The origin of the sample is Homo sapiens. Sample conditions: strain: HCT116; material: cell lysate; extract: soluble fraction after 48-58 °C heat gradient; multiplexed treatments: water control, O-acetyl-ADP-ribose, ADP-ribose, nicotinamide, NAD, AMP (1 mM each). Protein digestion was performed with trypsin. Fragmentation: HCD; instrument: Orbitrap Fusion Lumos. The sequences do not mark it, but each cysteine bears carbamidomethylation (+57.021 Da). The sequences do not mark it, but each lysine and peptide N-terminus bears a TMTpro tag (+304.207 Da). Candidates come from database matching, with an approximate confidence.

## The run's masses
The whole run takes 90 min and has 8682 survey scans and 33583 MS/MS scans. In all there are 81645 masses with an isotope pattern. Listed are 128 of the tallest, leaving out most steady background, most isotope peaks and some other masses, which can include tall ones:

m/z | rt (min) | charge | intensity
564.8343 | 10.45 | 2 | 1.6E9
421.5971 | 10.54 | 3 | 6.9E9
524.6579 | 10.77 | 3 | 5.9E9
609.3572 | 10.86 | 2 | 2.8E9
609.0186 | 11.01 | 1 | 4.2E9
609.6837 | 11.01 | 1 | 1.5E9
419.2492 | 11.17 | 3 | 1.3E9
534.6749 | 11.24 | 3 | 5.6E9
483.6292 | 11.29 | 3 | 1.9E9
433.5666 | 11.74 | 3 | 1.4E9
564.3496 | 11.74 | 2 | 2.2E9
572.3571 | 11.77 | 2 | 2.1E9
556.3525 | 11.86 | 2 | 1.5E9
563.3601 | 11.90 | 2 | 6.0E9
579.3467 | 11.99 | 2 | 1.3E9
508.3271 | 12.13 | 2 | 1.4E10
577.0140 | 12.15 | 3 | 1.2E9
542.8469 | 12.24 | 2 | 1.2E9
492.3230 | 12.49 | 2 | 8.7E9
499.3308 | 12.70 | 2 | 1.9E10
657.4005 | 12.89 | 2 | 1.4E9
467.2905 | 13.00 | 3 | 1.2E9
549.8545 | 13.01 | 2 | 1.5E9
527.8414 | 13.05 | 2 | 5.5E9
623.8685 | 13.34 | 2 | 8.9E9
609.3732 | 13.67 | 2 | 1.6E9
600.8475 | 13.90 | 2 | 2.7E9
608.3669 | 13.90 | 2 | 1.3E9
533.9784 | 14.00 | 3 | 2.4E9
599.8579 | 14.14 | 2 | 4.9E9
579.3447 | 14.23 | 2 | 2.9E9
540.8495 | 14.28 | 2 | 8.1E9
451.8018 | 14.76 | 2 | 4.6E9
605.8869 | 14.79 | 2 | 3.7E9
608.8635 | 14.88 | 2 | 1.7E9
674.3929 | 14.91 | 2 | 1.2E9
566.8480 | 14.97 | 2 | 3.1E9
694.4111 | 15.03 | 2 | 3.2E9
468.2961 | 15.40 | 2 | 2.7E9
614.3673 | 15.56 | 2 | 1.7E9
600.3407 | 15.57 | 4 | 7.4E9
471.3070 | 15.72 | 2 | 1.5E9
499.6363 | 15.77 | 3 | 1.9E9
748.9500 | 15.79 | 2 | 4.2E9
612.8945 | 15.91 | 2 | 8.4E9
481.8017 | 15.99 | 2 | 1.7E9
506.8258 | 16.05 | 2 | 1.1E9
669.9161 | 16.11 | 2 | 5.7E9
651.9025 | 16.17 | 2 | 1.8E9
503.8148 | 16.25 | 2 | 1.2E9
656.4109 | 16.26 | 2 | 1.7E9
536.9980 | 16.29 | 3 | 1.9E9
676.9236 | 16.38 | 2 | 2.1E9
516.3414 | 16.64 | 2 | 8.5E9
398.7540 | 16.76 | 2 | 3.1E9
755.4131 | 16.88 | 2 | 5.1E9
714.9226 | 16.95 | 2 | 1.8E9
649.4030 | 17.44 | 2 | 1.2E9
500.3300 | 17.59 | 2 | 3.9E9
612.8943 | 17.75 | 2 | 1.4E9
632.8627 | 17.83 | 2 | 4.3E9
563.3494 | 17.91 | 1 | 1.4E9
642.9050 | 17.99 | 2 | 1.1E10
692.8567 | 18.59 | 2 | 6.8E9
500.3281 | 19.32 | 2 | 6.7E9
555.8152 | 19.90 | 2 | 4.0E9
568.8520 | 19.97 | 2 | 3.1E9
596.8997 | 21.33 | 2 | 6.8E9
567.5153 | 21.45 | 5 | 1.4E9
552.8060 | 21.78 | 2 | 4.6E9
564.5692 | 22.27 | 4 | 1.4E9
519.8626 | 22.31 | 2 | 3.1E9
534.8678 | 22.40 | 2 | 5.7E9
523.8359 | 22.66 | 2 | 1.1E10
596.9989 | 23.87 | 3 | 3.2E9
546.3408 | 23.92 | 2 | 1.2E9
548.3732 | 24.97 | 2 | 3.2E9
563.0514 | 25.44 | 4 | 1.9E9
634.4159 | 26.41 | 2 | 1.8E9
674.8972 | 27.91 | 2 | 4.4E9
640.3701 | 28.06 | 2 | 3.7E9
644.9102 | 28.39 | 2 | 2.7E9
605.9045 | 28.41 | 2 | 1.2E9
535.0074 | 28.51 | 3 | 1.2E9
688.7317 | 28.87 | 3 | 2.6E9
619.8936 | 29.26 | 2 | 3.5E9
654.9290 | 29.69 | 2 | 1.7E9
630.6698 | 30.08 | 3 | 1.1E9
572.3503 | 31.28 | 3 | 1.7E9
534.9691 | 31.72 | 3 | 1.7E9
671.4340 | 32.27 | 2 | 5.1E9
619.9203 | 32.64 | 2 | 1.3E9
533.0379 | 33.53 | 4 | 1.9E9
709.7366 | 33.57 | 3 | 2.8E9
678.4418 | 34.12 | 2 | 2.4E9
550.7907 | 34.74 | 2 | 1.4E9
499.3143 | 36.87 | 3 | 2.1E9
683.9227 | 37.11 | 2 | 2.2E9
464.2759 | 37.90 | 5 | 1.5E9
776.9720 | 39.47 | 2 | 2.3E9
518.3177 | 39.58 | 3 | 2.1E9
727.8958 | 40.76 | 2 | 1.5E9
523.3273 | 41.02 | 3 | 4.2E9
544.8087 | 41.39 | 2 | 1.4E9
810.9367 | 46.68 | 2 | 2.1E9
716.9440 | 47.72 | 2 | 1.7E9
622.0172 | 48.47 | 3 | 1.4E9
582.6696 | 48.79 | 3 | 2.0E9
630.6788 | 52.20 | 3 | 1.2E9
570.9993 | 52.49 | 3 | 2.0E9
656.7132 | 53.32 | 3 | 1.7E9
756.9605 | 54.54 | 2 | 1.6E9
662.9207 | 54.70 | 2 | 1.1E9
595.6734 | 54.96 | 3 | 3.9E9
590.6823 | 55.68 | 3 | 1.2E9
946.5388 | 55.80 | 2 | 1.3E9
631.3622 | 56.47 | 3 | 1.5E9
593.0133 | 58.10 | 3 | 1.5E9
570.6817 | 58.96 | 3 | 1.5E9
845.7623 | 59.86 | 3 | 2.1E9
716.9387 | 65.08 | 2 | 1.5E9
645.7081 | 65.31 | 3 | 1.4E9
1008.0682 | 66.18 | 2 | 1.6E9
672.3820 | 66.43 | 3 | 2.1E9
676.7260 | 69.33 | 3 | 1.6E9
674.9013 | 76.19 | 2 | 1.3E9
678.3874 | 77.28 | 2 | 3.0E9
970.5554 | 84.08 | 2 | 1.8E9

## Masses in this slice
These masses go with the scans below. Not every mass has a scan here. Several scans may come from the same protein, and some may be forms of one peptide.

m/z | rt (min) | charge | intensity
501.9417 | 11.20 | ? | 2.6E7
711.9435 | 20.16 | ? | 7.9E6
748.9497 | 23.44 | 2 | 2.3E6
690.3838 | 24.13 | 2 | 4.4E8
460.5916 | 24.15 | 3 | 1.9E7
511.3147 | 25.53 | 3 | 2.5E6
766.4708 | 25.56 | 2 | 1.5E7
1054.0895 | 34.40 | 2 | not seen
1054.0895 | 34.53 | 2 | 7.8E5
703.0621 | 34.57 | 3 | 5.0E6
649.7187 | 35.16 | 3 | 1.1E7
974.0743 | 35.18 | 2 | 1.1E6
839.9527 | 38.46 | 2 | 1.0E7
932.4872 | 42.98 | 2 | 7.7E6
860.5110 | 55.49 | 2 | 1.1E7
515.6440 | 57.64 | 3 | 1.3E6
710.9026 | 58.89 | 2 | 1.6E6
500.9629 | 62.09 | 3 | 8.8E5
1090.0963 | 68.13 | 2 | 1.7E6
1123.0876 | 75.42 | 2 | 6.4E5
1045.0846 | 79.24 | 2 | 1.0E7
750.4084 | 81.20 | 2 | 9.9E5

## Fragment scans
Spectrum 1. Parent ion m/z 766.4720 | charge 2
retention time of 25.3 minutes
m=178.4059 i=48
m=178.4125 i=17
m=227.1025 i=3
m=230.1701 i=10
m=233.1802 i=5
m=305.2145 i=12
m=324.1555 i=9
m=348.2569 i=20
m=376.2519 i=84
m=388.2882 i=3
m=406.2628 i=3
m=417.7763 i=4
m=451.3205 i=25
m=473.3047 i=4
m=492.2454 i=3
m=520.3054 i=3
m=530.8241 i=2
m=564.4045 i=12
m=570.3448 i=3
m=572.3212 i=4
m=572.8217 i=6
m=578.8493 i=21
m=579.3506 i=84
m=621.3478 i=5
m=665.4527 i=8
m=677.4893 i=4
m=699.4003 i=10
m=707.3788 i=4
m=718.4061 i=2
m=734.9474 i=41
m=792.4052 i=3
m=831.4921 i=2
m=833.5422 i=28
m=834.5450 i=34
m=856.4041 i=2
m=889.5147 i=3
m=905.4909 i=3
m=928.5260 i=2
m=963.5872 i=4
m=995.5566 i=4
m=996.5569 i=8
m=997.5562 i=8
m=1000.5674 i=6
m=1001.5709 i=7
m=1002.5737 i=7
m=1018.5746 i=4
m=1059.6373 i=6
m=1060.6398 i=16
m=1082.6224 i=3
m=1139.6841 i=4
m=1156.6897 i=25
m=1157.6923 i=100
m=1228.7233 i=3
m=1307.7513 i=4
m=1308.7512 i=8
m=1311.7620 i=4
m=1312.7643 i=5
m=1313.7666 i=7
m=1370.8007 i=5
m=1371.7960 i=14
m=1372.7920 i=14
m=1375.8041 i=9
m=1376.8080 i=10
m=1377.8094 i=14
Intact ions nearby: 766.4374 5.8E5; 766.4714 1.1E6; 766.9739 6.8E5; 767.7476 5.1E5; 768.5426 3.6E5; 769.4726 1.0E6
Fragment matches: 305.2145 whole tag; 324.1555 internal PPE; 348.2569 a1; 376.2519 b1; 451.3205 y1; 473.3047 b2; 492.2454 internal PPEPA; 564.4045 y2; 578.8493 y8^2; 665.4527 y3; 699.4003 b4; 833.5422 y5; 1059.6373 y7; 1156.6897 y8
Suggested sequence: APPEPATLK, probability 99%

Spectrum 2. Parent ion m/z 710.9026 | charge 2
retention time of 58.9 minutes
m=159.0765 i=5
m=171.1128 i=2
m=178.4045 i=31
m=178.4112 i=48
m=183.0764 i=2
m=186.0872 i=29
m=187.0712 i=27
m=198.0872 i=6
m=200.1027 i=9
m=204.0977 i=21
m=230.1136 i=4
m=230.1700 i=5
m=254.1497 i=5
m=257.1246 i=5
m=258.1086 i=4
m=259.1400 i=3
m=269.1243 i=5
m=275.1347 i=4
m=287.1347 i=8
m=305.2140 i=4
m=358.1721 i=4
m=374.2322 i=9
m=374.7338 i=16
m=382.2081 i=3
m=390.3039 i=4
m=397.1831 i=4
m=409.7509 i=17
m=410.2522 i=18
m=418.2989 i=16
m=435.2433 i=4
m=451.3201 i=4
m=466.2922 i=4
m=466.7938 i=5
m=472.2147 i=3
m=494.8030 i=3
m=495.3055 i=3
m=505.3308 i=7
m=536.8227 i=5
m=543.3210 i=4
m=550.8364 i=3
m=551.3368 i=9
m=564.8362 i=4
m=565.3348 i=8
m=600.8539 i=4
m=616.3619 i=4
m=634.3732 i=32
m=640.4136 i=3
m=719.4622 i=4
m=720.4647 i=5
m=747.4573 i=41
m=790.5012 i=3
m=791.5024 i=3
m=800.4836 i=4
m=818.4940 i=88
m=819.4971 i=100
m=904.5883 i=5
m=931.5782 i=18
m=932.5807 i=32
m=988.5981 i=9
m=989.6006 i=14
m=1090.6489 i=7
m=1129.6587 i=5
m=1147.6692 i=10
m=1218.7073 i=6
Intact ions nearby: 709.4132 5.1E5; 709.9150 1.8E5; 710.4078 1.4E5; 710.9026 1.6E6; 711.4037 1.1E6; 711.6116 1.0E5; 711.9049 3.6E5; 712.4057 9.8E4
Fragment matches: 186.0872 y2-18; 187.0712 y2-17; 204.0977 y2; 230.1136 internal TGA; 257.1246 y3-18; 258.1086 y3-17; 275.1347 y3; 287.1347 internal GTGA; 305.2140 whole tag; 358.1721 internal TGAQ; 390.3039 a1; 418.2989 b1; 472.2147 y6-18; 505.3308 b2; 616.3619 b3-18; 634.3732 b3; 719.4622 a4; 747.4573 b4; 790.5012 a5; 800.4836 b5-18; 818.4940 b5; 931.5782 b6; 988.5981 b7
Suggested sequence: LSELALGTGAQG, probability 99%

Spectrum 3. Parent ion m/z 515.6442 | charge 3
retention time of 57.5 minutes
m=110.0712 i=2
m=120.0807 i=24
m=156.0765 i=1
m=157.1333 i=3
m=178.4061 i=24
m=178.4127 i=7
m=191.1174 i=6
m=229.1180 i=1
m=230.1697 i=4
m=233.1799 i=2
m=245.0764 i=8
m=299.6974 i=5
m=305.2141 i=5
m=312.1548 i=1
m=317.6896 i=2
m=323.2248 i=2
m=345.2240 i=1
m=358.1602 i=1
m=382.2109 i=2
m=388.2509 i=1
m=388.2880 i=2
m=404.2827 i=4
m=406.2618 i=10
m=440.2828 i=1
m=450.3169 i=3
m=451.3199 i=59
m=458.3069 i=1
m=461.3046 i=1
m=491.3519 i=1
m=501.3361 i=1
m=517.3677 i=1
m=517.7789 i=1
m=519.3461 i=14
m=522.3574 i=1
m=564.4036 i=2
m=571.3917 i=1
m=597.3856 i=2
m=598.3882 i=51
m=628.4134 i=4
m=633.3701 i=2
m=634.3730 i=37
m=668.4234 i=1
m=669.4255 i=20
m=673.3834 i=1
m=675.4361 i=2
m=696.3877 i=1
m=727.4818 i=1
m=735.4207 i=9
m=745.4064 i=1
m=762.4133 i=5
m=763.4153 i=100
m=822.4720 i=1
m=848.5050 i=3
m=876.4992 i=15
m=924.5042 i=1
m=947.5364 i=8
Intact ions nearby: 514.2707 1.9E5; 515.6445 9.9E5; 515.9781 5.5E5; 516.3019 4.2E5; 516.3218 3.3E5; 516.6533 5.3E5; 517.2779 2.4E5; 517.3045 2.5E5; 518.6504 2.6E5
Fragment matches: 120.0807 imm. F; 229.1180 internal ID; 245.0764 internal DE; 299.6974 y2^2; 305.2141 whole tag; 358.1602 internal IDE; 406.2618 b1; 451.3199 y1; 491.3519 a2; 501.3361 b2-18; 519.3461 b2; 598.3882 y2; 634.3730 b3; 669.4255 y3; 735.4207 a4; 745.4064 b4-18; 763.4153 b4; 848.5050 a5; 876.4992 b5; 947.5364 b6
Suggested sequence: TIDELAFK, probability 99%
Another precursor seems to contribute: VPDGM(ox)VGLIIGR/3 at m/z 516.30, with 345.2240 y3; 458.3069 y4; 571.3917 y5; 628.4134 y6; 673.3834 b4; 727.4818 y7

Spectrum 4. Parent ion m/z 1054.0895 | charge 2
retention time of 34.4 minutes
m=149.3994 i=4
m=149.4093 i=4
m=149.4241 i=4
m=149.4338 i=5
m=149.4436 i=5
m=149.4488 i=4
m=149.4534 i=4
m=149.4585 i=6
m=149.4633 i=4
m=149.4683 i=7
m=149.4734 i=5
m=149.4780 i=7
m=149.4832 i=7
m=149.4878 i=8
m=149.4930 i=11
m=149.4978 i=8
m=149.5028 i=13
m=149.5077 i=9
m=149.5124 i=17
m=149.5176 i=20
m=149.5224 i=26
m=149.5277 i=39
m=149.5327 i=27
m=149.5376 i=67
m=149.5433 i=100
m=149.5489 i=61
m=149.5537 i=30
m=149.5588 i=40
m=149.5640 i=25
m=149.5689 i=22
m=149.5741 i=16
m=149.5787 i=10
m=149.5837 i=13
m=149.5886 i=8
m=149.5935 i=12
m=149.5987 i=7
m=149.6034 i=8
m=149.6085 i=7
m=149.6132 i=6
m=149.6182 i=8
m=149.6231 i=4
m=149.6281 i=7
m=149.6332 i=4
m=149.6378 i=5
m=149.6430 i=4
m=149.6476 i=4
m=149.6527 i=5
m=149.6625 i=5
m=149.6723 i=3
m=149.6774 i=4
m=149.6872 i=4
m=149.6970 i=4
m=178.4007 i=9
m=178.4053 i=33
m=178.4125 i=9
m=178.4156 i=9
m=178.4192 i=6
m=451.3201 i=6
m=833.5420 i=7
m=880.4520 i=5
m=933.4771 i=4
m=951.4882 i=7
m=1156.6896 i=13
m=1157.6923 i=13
Fragment matches: 451.3201 y1; 833.5420 y5; 880.4520 b5; 933.4771 b6-18; 951.4882 b6; 1156.6896 y8; 1157.6923 y8 13C
Suggested sequence: CSIQSAPPEPATLK, probability 35%; alternatively something else, probability 65%

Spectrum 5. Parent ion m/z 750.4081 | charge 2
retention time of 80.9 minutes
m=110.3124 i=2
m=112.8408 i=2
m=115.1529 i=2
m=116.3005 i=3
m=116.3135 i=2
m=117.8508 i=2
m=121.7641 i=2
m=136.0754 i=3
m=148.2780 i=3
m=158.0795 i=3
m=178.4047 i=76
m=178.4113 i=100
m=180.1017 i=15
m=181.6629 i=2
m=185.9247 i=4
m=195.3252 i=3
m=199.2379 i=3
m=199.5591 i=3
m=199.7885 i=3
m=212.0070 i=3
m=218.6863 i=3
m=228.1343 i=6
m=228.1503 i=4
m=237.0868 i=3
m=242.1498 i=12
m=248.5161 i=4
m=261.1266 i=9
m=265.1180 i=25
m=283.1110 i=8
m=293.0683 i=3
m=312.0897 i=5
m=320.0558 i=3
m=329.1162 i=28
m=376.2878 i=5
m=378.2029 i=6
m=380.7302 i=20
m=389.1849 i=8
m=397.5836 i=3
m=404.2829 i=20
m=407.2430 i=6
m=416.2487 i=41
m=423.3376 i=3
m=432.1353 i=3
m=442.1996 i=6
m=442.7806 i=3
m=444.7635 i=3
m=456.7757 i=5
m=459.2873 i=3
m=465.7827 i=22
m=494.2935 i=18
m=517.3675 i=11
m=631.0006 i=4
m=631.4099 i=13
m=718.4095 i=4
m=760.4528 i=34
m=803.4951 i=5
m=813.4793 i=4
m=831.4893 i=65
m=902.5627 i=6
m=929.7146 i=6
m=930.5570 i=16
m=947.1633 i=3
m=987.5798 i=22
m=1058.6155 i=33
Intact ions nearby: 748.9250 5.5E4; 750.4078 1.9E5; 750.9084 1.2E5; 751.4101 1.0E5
Fragment matches: 136.0754 imm. Y; 228.1343 internal AVG; 242.1498 internal GAL; 265.1180 y2-64; 329.1162 y2; 376.2878 a1; 378.2029 y3-64; 389.1849 internal GALM(ox); 404.2829 b1; 442.1996 y3; 517.3675 b2; 631.4099 b3; 718.4095 prec-64^2; 760.4528 b4; 803.4951 a5; 813.4793 b5-18; 831.4893 b5; 902.5627 a6; 930.5570 b6; 987.5798 b7; 1058.6155 b8
Suggested sequence: VLNEAVGALM(ox)Y, probability 99%

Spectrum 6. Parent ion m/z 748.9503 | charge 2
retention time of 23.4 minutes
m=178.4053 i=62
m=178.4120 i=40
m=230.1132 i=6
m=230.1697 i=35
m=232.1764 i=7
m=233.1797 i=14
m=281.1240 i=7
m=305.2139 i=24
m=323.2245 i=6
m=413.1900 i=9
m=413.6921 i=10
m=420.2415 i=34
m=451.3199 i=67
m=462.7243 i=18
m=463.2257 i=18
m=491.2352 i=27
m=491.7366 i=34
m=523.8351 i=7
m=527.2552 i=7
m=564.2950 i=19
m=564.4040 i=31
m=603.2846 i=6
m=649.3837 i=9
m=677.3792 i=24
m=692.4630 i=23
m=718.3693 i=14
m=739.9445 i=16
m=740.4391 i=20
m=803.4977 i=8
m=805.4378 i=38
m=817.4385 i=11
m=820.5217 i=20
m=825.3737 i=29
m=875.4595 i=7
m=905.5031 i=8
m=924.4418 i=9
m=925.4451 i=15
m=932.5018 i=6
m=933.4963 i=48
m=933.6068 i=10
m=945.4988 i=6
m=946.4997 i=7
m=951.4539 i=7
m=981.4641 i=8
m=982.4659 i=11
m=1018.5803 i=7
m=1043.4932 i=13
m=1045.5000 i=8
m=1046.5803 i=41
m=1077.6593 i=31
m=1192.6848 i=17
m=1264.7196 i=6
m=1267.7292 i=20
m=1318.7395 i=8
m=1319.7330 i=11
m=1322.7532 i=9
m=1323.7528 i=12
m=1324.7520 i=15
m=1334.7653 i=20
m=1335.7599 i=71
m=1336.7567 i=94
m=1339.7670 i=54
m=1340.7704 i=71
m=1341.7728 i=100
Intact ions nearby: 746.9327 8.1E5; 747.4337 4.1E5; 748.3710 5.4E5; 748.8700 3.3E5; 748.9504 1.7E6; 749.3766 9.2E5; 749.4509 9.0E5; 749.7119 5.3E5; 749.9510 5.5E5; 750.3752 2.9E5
Fragment matches: 305.2139 whole tag; 420.2415 b1; 451.3199 y1; 564.2950 b3; 564.4040 y2; 649.3837 a4; 677.3792 b4; 692.4630 y3; 739.9445 prec-18^2; 740.4391 prec-17^2; 803.4977 y4-17; 805.4378 b5; 820.5217 y4; 905.5031 a6; 933.4963 b6; 933.6068 y5; 1018.5803 a7; 1046.5803 b7; 1077.6593 y7
Suggested sequence: DGSLQQLK, probability 90%

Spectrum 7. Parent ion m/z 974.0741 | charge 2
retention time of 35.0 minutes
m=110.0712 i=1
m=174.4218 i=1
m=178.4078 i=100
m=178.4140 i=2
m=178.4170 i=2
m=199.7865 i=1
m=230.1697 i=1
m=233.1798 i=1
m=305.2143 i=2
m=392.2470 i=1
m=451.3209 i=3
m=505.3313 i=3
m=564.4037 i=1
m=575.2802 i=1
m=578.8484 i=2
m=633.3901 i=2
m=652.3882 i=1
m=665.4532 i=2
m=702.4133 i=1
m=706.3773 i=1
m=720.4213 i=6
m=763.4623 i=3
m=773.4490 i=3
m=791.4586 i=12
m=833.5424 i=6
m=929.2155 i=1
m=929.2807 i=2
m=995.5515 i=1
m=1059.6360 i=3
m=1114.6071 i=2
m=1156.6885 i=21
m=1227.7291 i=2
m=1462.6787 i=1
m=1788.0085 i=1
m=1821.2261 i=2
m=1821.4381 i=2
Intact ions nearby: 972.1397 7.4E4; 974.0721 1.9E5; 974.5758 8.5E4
Relative to scan 1, the neutral mass is about 415.20 Da heavier. Recurring here: scan 1's y1, y2, y3, y5, y7, y8 and y8^2. Moved by the same mass: scan 1's b1 to 791.4586 (b5 here), b4 to 1114.6071 (b8 here).
Fragment matches: 305.2143 whole tag; 392.2470 b1; 451.3209 y1; 505.3313 b2; 564.4037 y2; 578.8484 y8^2; 633.3901 b3; 665.4532 y3; 702.4133 b4-18; 720.4213 b4; 763.4623 a5; 773.4490 b5-18; 791.4586 b5; 833.5424 y5; 1059.6360 y7; 1114.6071 b8; 1156.6885 y8; 1227.7291 y9
Suggested sequence: SIQSAPPEPATLK, probability 99%

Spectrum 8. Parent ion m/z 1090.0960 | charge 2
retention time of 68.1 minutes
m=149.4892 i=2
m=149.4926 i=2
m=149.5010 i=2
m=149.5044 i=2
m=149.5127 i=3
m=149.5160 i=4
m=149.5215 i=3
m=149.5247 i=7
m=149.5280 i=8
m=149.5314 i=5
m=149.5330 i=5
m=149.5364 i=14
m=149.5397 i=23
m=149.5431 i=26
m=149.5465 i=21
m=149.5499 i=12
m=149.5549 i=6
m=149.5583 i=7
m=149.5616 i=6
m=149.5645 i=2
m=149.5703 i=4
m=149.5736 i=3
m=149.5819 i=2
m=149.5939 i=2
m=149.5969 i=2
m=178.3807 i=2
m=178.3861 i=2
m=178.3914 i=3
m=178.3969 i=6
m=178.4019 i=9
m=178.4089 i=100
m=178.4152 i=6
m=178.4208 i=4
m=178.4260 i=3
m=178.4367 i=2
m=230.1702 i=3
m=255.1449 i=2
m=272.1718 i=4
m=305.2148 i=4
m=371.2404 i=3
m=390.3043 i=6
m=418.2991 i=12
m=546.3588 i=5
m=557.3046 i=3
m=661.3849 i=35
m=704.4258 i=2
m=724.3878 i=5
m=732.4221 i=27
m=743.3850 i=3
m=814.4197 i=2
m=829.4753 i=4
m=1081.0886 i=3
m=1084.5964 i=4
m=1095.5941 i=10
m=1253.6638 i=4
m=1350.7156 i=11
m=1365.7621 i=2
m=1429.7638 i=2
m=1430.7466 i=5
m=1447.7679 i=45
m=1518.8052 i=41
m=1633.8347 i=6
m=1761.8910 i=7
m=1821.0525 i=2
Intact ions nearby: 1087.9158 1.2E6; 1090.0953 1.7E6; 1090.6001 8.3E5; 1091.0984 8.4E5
Fragment matches: 255.1449 y2-17; 272.1718 y2; 305.2148 whole tag; 371.2404 y3; 390.3043 a1; 418.2991 b1; 546.3588 b2; 557.3046 y5; 661.3849 b3; 704.4258 a4; 724.3878 y14^2; 732.4221 b4; 743.3850 y6; 814.4197 y7; 829.4753 b5; 1081.0886 prec-18^2; 1084.5964 b8; 1095.5941 y10; 1253.6638 y12; 1350.7156 y13; 1365.7621 b11; 1429.7638 y14-18; 1430.7466 y14-17; 1447.7679 y14; 1518.8052 y15; 1633.8347 y16; 1761.8910 y17
Suggested sequence: LQDAPPGTPAIAWGEVPR, probability 99%

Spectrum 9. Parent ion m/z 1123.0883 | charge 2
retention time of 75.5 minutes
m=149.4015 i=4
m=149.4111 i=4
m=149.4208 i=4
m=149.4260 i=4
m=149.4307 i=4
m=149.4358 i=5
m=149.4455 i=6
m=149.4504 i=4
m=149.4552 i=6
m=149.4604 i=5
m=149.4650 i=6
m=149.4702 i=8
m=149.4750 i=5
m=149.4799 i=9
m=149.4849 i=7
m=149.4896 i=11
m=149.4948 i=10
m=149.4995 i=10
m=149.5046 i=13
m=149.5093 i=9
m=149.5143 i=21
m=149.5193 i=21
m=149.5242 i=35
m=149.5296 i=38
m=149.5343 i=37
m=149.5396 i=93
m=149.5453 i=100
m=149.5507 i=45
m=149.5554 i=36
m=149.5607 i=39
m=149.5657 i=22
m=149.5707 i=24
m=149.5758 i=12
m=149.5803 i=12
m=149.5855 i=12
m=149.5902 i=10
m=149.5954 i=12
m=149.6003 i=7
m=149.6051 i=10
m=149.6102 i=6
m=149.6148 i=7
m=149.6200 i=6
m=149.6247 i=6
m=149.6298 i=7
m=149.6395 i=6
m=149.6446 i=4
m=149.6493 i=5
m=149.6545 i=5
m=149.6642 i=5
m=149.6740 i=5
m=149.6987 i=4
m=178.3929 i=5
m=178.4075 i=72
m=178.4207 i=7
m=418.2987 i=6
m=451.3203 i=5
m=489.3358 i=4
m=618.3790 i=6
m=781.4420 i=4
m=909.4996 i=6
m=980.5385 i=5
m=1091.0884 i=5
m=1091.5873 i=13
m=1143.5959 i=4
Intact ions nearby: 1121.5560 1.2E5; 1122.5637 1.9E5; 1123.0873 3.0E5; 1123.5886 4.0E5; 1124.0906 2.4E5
Fragment matches: 418.2987 b1; 451.3203 y1; 489.3358 b2; 618.3790 b3; 781.4420 b4; 909.4996 b5; 980.5385 b6; 1091.0884 prec-64^2; 1143.5959 b7
Suggested sequence: LAEYQAYIDFEM(ox)K, probability 90%

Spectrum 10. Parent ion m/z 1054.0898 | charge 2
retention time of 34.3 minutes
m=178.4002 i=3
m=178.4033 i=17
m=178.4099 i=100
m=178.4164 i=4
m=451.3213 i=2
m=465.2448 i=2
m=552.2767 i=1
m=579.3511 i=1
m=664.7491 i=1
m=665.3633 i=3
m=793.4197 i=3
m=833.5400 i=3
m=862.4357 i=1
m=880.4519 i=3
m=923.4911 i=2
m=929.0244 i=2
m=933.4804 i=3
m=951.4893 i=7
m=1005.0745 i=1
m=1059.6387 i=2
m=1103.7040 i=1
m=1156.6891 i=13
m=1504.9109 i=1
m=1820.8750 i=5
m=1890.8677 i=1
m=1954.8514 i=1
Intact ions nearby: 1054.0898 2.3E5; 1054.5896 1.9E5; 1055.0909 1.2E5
Against scan 7, the neutral mass is about 160.03 Da heavier. The peaks in common include that scan's y1, y5, y7 and y8. Shifted by that mass: that scan's b1 to 552.2767 (b2 here), b2 to 665.3633 (b3 here), b3 to 793.4197 (b4 here), b4 to 880.4519 (b5 here), b5 to 951.4893 (b6 here).
Fragment matches: 451.3213 y1; 465.2448 b1; 552.2767 b2; 665.3633 b3; 793.4197 b4; 833.5400 y5; 862.4357 b5-18; 880.4519 b5; 923.4911 a6; 933.4804 b6-18; 951.4893 b6; 1059.6387 y7; 1156.6891 y8
Suggested sequence: CSIQSAPPEPATLK, probability 99%

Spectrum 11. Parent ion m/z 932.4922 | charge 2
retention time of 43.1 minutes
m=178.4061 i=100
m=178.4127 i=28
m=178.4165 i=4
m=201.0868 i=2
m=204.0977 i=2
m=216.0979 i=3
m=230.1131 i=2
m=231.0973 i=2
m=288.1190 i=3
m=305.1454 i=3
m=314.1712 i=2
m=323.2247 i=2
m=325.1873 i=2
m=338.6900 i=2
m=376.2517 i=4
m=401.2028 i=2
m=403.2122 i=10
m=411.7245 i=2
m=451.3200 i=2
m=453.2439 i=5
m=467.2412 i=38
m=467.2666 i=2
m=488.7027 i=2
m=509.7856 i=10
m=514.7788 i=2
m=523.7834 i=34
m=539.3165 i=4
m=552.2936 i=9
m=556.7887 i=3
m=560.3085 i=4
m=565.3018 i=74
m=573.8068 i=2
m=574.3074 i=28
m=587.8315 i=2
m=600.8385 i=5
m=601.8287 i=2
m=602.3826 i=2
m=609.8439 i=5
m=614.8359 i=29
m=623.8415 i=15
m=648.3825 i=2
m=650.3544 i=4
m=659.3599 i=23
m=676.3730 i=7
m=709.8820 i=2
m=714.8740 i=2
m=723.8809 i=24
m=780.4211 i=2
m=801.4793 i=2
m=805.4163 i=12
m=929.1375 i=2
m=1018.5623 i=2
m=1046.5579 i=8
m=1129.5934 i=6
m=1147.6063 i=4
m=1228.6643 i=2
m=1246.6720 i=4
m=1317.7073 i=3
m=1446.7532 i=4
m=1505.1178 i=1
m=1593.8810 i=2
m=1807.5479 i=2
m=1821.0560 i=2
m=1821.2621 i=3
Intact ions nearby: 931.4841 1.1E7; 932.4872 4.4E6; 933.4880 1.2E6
Fragment matches: 201.0868 internal AE; 204.0977 y2; 216.0979 internal TN; 288.1190 y3-17; 305.1454 y3; 314.1712 internal AEI; 376.2517 b1; 401.2028 y4-17; 539.3165 b2; 565.3018 b7-18^2; 574.3074 b7^2; 614.8359 b8-18^2; 623.8415 b8^2; 648.3825 a3; 650.3544 b9-18^2; 659.3599 b9^2; 676.3730 b3; 714.8740 b10-18^2; 723.8809 b10^2; 780.4211 b11^2; 805.4163 b4; 1018.5623 a6; 1046.5579 b6; 1129.5934 b7-18; 1147.6063 b7; 1228.6643 b8-18; 1246.6720 b8; 1317.7073 b9; 1446.7532 b10
Suggested sequence: AYHEQLTVAEITNA, probability 99%

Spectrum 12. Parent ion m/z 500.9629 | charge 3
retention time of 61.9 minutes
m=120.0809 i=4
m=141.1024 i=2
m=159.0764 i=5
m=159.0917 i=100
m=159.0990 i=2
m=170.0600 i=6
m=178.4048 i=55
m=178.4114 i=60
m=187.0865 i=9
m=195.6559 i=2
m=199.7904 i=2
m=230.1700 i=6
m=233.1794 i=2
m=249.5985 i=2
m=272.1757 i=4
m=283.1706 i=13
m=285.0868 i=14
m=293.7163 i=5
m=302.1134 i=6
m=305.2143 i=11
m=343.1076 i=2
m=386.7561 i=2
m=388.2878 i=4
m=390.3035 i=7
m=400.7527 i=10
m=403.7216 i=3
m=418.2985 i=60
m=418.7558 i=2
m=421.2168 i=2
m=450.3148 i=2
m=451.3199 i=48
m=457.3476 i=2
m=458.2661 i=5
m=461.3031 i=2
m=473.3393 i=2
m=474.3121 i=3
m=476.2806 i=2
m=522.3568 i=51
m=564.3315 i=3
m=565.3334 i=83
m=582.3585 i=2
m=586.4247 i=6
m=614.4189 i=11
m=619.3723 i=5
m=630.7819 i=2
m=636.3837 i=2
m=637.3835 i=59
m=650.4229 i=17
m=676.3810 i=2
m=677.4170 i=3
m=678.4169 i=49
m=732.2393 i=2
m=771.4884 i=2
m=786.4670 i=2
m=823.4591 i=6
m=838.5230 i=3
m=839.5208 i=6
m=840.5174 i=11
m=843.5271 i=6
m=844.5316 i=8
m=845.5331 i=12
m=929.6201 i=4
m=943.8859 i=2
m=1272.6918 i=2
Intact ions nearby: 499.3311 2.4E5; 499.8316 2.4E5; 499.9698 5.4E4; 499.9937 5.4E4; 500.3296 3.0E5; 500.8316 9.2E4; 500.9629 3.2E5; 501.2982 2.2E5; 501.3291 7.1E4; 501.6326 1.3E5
Fragment matches: 159.0917 imm. W; 302.1134 internal WD; 305.2143 whole tag; 390.3035 a1; 403.7216 y4-17^2; 418.2985 b1; 451.3199 y1; 522.3568 y2; 565.3334 b2; 614.4189 b3-64; 619.3723 y3-18; 637.3835 y3; 650.4229 a3; 678.4169 b3; 823.4591 y4
Suggested sequence: LM(ox)LWDAK, probability 99%

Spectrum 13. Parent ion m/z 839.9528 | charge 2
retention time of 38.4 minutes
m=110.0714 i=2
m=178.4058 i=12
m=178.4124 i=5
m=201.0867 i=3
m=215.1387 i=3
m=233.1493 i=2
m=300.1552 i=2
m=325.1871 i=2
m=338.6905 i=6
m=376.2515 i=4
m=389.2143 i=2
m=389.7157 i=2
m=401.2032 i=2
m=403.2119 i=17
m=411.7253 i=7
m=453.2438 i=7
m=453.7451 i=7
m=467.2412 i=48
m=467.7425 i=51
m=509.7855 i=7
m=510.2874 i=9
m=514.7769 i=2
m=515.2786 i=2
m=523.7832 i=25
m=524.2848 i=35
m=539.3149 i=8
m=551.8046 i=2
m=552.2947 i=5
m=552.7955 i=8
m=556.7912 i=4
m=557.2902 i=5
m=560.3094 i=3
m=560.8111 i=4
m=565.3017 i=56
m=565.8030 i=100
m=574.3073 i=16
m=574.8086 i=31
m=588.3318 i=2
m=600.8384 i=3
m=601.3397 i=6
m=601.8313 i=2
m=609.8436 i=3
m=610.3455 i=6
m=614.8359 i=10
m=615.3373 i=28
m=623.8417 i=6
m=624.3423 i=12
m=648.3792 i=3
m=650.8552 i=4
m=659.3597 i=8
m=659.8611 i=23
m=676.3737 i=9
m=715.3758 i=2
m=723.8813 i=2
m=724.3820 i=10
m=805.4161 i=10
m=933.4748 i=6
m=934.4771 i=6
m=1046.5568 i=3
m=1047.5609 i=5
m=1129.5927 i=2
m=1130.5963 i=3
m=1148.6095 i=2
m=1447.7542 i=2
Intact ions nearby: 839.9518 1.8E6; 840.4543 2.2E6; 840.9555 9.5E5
Against scan 11, the neutral mass is about 185.08 Da lighter. The peaks in common include that scan's b2, b3, b4, b6, b7^2, b8^2, b9^2 and b10^2.
Fragment matches: 110.0714 imm. H; 201.0867 internal AE; 215.1387 y2-18; 233.1493 y2; 300.1552 internal VAE; 376.2515 b1; 401.2032 internal TVAE; 514.7769 b6-18^2; 515.2786 b6-18^2 13C; 523.7832 b6^2; 539.3149 b2; 565.3017 b7-18^2; 574.3073 b7^2; 614.8359 b8-18^2; 615.3373 y6-18; 623.8417 b8^2; 648.3792 a3; 659.3597 b9^2; 676.3737 b3; 723.8813 b10^2; 805.4161 b4; 933.4748 b5; 934.4771 b5 13C; 1046.5568 b6; 1129.5927 b7-18
Suggested sequence: AYHEQLTVAEIT, probability 99%

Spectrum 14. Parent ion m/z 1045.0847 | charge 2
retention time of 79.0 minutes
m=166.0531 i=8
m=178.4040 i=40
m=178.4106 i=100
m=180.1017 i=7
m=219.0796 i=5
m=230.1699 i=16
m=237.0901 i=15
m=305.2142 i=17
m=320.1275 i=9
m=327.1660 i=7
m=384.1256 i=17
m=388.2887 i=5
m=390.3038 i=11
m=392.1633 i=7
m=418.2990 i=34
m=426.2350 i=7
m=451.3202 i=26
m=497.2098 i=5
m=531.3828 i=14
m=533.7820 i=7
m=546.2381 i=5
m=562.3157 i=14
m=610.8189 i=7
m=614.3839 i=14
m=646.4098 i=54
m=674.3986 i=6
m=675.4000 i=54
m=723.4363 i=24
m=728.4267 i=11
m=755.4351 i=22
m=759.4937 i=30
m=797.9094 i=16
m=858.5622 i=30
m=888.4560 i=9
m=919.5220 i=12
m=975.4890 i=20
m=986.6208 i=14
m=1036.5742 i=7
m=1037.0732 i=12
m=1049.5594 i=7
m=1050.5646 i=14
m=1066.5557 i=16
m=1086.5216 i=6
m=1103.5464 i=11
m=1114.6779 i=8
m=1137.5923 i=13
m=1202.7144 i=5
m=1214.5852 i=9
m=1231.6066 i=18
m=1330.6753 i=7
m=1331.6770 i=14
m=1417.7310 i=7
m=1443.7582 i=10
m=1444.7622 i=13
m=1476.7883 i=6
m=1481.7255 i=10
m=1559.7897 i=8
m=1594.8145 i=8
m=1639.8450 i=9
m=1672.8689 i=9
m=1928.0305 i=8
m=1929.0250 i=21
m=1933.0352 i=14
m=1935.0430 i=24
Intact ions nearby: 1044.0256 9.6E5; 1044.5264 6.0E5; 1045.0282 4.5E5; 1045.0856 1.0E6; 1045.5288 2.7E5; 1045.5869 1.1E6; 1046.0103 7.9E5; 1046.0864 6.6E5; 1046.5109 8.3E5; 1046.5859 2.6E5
Fragment matches: 305.2142 whole tag; 390.3038 a1; 418.2990 b1; 451.3202 y1; 531.3828 b2; 614.3839 y2; 646.4098 b3; 728.4267 y3; 759.4937 b4; 858.5622 b5; 888.4560 y4; 975.4890 y5; 986.6208 b6; 1036.5742 prec-17^2; 1037.0732 prec-17^2 13C; 1086.5216 y6-17; 1103.5464 y6; 1114.6779 b7; 1214.5852 y7-17; 1231.6066 y7; 1330.6753 y8; 1443.7582 y9; 1444.7622 y9 13C
Suggested sequence: LLDLVQQSCNYK, probability 99%

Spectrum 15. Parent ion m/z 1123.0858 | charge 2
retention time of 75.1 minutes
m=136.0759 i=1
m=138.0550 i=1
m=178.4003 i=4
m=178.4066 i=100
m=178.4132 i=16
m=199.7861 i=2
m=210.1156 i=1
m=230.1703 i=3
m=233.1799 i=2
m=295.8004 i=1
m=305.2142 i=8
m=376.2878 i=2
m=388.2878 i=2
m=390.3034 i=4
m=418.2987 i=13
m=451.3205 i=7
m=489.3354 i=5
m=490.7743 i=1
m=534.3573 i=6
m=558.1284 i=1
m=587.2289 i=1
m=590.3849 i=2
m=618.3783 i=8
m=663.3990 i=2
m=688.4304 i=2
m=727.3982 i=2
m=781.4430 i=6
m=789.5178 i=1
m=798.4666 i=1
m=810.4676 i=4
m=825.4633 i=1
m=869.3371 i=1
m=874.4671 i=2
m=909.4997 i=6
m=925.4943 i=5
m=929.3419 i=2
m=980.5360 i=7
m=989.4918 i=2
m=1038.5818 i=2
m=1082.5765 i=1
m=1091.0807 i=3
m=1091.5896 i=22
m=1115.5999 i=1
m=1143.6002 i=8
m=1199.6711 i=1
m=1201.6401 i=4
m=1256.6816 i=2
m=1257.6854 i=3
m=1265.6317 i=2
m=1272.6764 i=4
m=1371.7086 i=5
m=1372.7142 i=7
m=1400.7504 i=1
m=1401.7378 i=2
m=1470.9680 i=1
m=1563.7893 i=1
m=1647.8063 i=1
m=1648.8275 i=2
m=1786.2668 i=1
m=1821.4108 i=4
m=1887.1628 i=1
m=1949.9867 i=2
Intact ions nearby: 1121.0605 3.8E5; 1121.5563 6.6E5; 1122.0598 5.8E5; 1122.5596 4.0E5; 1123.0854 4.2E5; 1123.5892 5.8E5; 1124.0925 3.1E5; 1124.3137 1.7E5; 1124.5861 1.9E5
The same precursor as scan 9 and at about the same time. The peaks in common include scan 9's b1, b2, b3, b4, b5, b6, b7 and y1.
Fragment matches: 136.0759 imm. Y; 305.2142 whole tag; 390.3034 a1; 418.2987 b1; 451.3205 y1; 489.3354 b2; 534.3573 y2-64; 590.3849 a3; 618.3783 b3; 663.3990 y3-64; 727.3982 y3; 781.4430 b4; 810.4676 y4-64; 874.4671 y4; 909.4997 b5; 925.4943 y5-64; 980.5360 b6; 989.4918 y5; 1038.5818 y6-64; 1115.5999 a7; 1143.6002 b7; 1201.6401 y7-64; 1256.6816 b8; 1265.6317 y7; 1272.6764 y8-64; 1371.7086 b9; 1372.7142 b9 13C
Suggested sequence: LAEYQAYIDFEM(ox)K, probability 99%

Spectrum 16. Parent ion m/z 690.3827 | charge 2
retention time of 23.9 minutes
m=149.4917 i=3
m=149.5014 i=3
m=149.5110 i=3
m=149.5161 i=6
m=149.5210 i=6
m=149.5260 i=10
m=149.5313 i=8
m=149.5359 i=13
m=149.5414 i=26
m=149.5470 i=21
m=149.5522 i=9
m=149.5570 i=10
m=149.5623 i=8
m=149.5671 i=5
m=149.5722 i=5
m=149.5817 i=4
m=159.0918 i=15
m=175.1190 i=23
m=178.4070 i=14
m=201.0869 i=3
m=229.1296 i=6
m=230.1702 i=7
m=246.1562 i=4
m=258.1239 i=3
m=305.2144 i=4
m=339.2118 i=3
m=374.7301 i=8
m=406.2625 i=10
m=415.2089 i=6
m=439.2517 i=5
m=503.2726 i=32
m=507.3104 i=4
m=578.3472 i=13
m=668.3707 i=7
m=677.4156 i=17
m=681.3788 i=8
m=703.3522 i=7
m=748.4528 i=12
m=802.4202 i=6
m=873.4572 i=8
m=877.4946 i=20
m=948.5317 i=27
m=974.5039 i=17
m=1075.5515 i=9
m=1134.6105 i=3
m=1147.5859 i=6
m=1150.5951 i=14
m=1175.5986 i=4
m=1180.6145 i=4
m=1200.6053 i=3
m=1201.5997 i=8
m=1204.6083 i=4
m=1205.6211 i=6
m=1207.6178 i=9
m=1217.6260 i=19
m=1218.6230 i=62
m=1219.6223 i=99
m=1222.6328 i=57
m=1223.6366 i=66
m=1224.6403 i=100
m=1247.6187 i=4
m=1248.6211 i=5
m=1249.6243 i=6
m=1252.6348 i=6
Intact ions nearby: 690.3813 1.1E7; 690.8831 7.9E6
Fragment matches: 159.0918 imm. W; 175.1190 y1; 229.1296 y2-17; 246.1562 y2; 305.2144 whole tag; 406.2625 b1; 415.2089 y3-17; 503.2726 y4; 507.3104 b2; 578.3472 b3; 677.4156 b4; 681.3788 prec-18^2; 703.3522 y6; 748.4528 b5; 802.4202 y7; 873.4572 y8; 877.4946 b6; 948.5317 b7; 974.5039 y9; 1134.6105 b8
Suggested sequence: TTAVAEAWAR, probability 99%

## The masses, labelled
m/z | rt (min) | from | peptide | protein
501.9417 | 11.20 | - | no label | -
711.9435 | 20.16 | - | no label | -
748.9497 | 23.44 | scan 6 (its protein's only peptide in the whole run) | DGSLQQLK | RIN3 (rests on one peptide)
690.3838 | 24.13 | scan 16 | TTAVAEAWAR | TUBA1C
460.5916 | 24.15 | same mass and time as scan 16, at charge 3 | TTAVAEAWAR | TUBA1C
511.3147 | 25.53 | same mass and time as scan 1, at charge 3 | APPEPATLK | CAST
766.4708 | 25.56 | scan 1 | APPEPATLK | CAST
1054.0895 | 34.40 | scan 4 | CSIQSAPPEPATLK (only a guess) | CAST, if the peptide is right
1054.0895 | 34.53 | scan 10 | CSIQSAPPEPATLK | CAST
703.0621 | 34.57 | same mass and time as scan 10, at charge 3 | CSIQSAPPEPATLK | CAST
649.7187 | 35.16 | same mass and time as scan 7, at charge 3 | SIQSAPPEPATLK | CAST
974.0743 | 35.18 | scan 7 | SIQSAPPEPATLK | CAST
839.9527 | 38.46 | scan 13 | AYHEQLTVAEIT | TUBA1C
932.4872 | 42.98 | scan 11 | AYHEQLTVAEITNA | TUBA1C
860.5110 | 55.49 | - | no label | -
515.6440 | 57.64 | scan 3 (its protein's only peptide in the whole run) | TIDELAFK | ADGRG6 (rests on one peptide)
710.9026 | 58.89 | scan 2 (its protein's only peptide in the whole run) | LSELALGTGAQG | MICAL1 (rests on one peptide)
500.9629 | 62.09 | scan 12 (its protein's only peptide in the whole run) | LM(ox)LWDAK | UBR1 (rests on one peptide)
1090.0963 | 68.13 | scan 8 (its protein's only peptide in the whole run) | LQDAPPGTPAIAWGEVPR | IL27RA (rests on one peptide)
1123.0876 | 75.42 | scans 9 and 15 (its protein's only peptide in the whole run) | LAEYQAYIDFEM(ox)K | SART3 (rests on one peptide)
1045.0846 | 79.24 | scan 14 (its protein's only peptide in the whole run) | LLDLVQQSCNYK | SNU13 (rests on one peptide)
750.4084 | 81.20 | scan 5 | VLNEAVGALM(ox)Y | CTBP1

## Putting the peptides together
- Scans 1, 7 and 10: 3 peptides of Calpastatin (CAST, P20810). These scans cover residues 413-426 of its 708 residues. Scan 4 may belong here too.
- Scans 11, 13 and 16: 3 peptides of Tubulin alpha-1C chain (TUBA1C, Q9BQE3). These scans cover residues 281-294 and 381-390 of its 449 residues.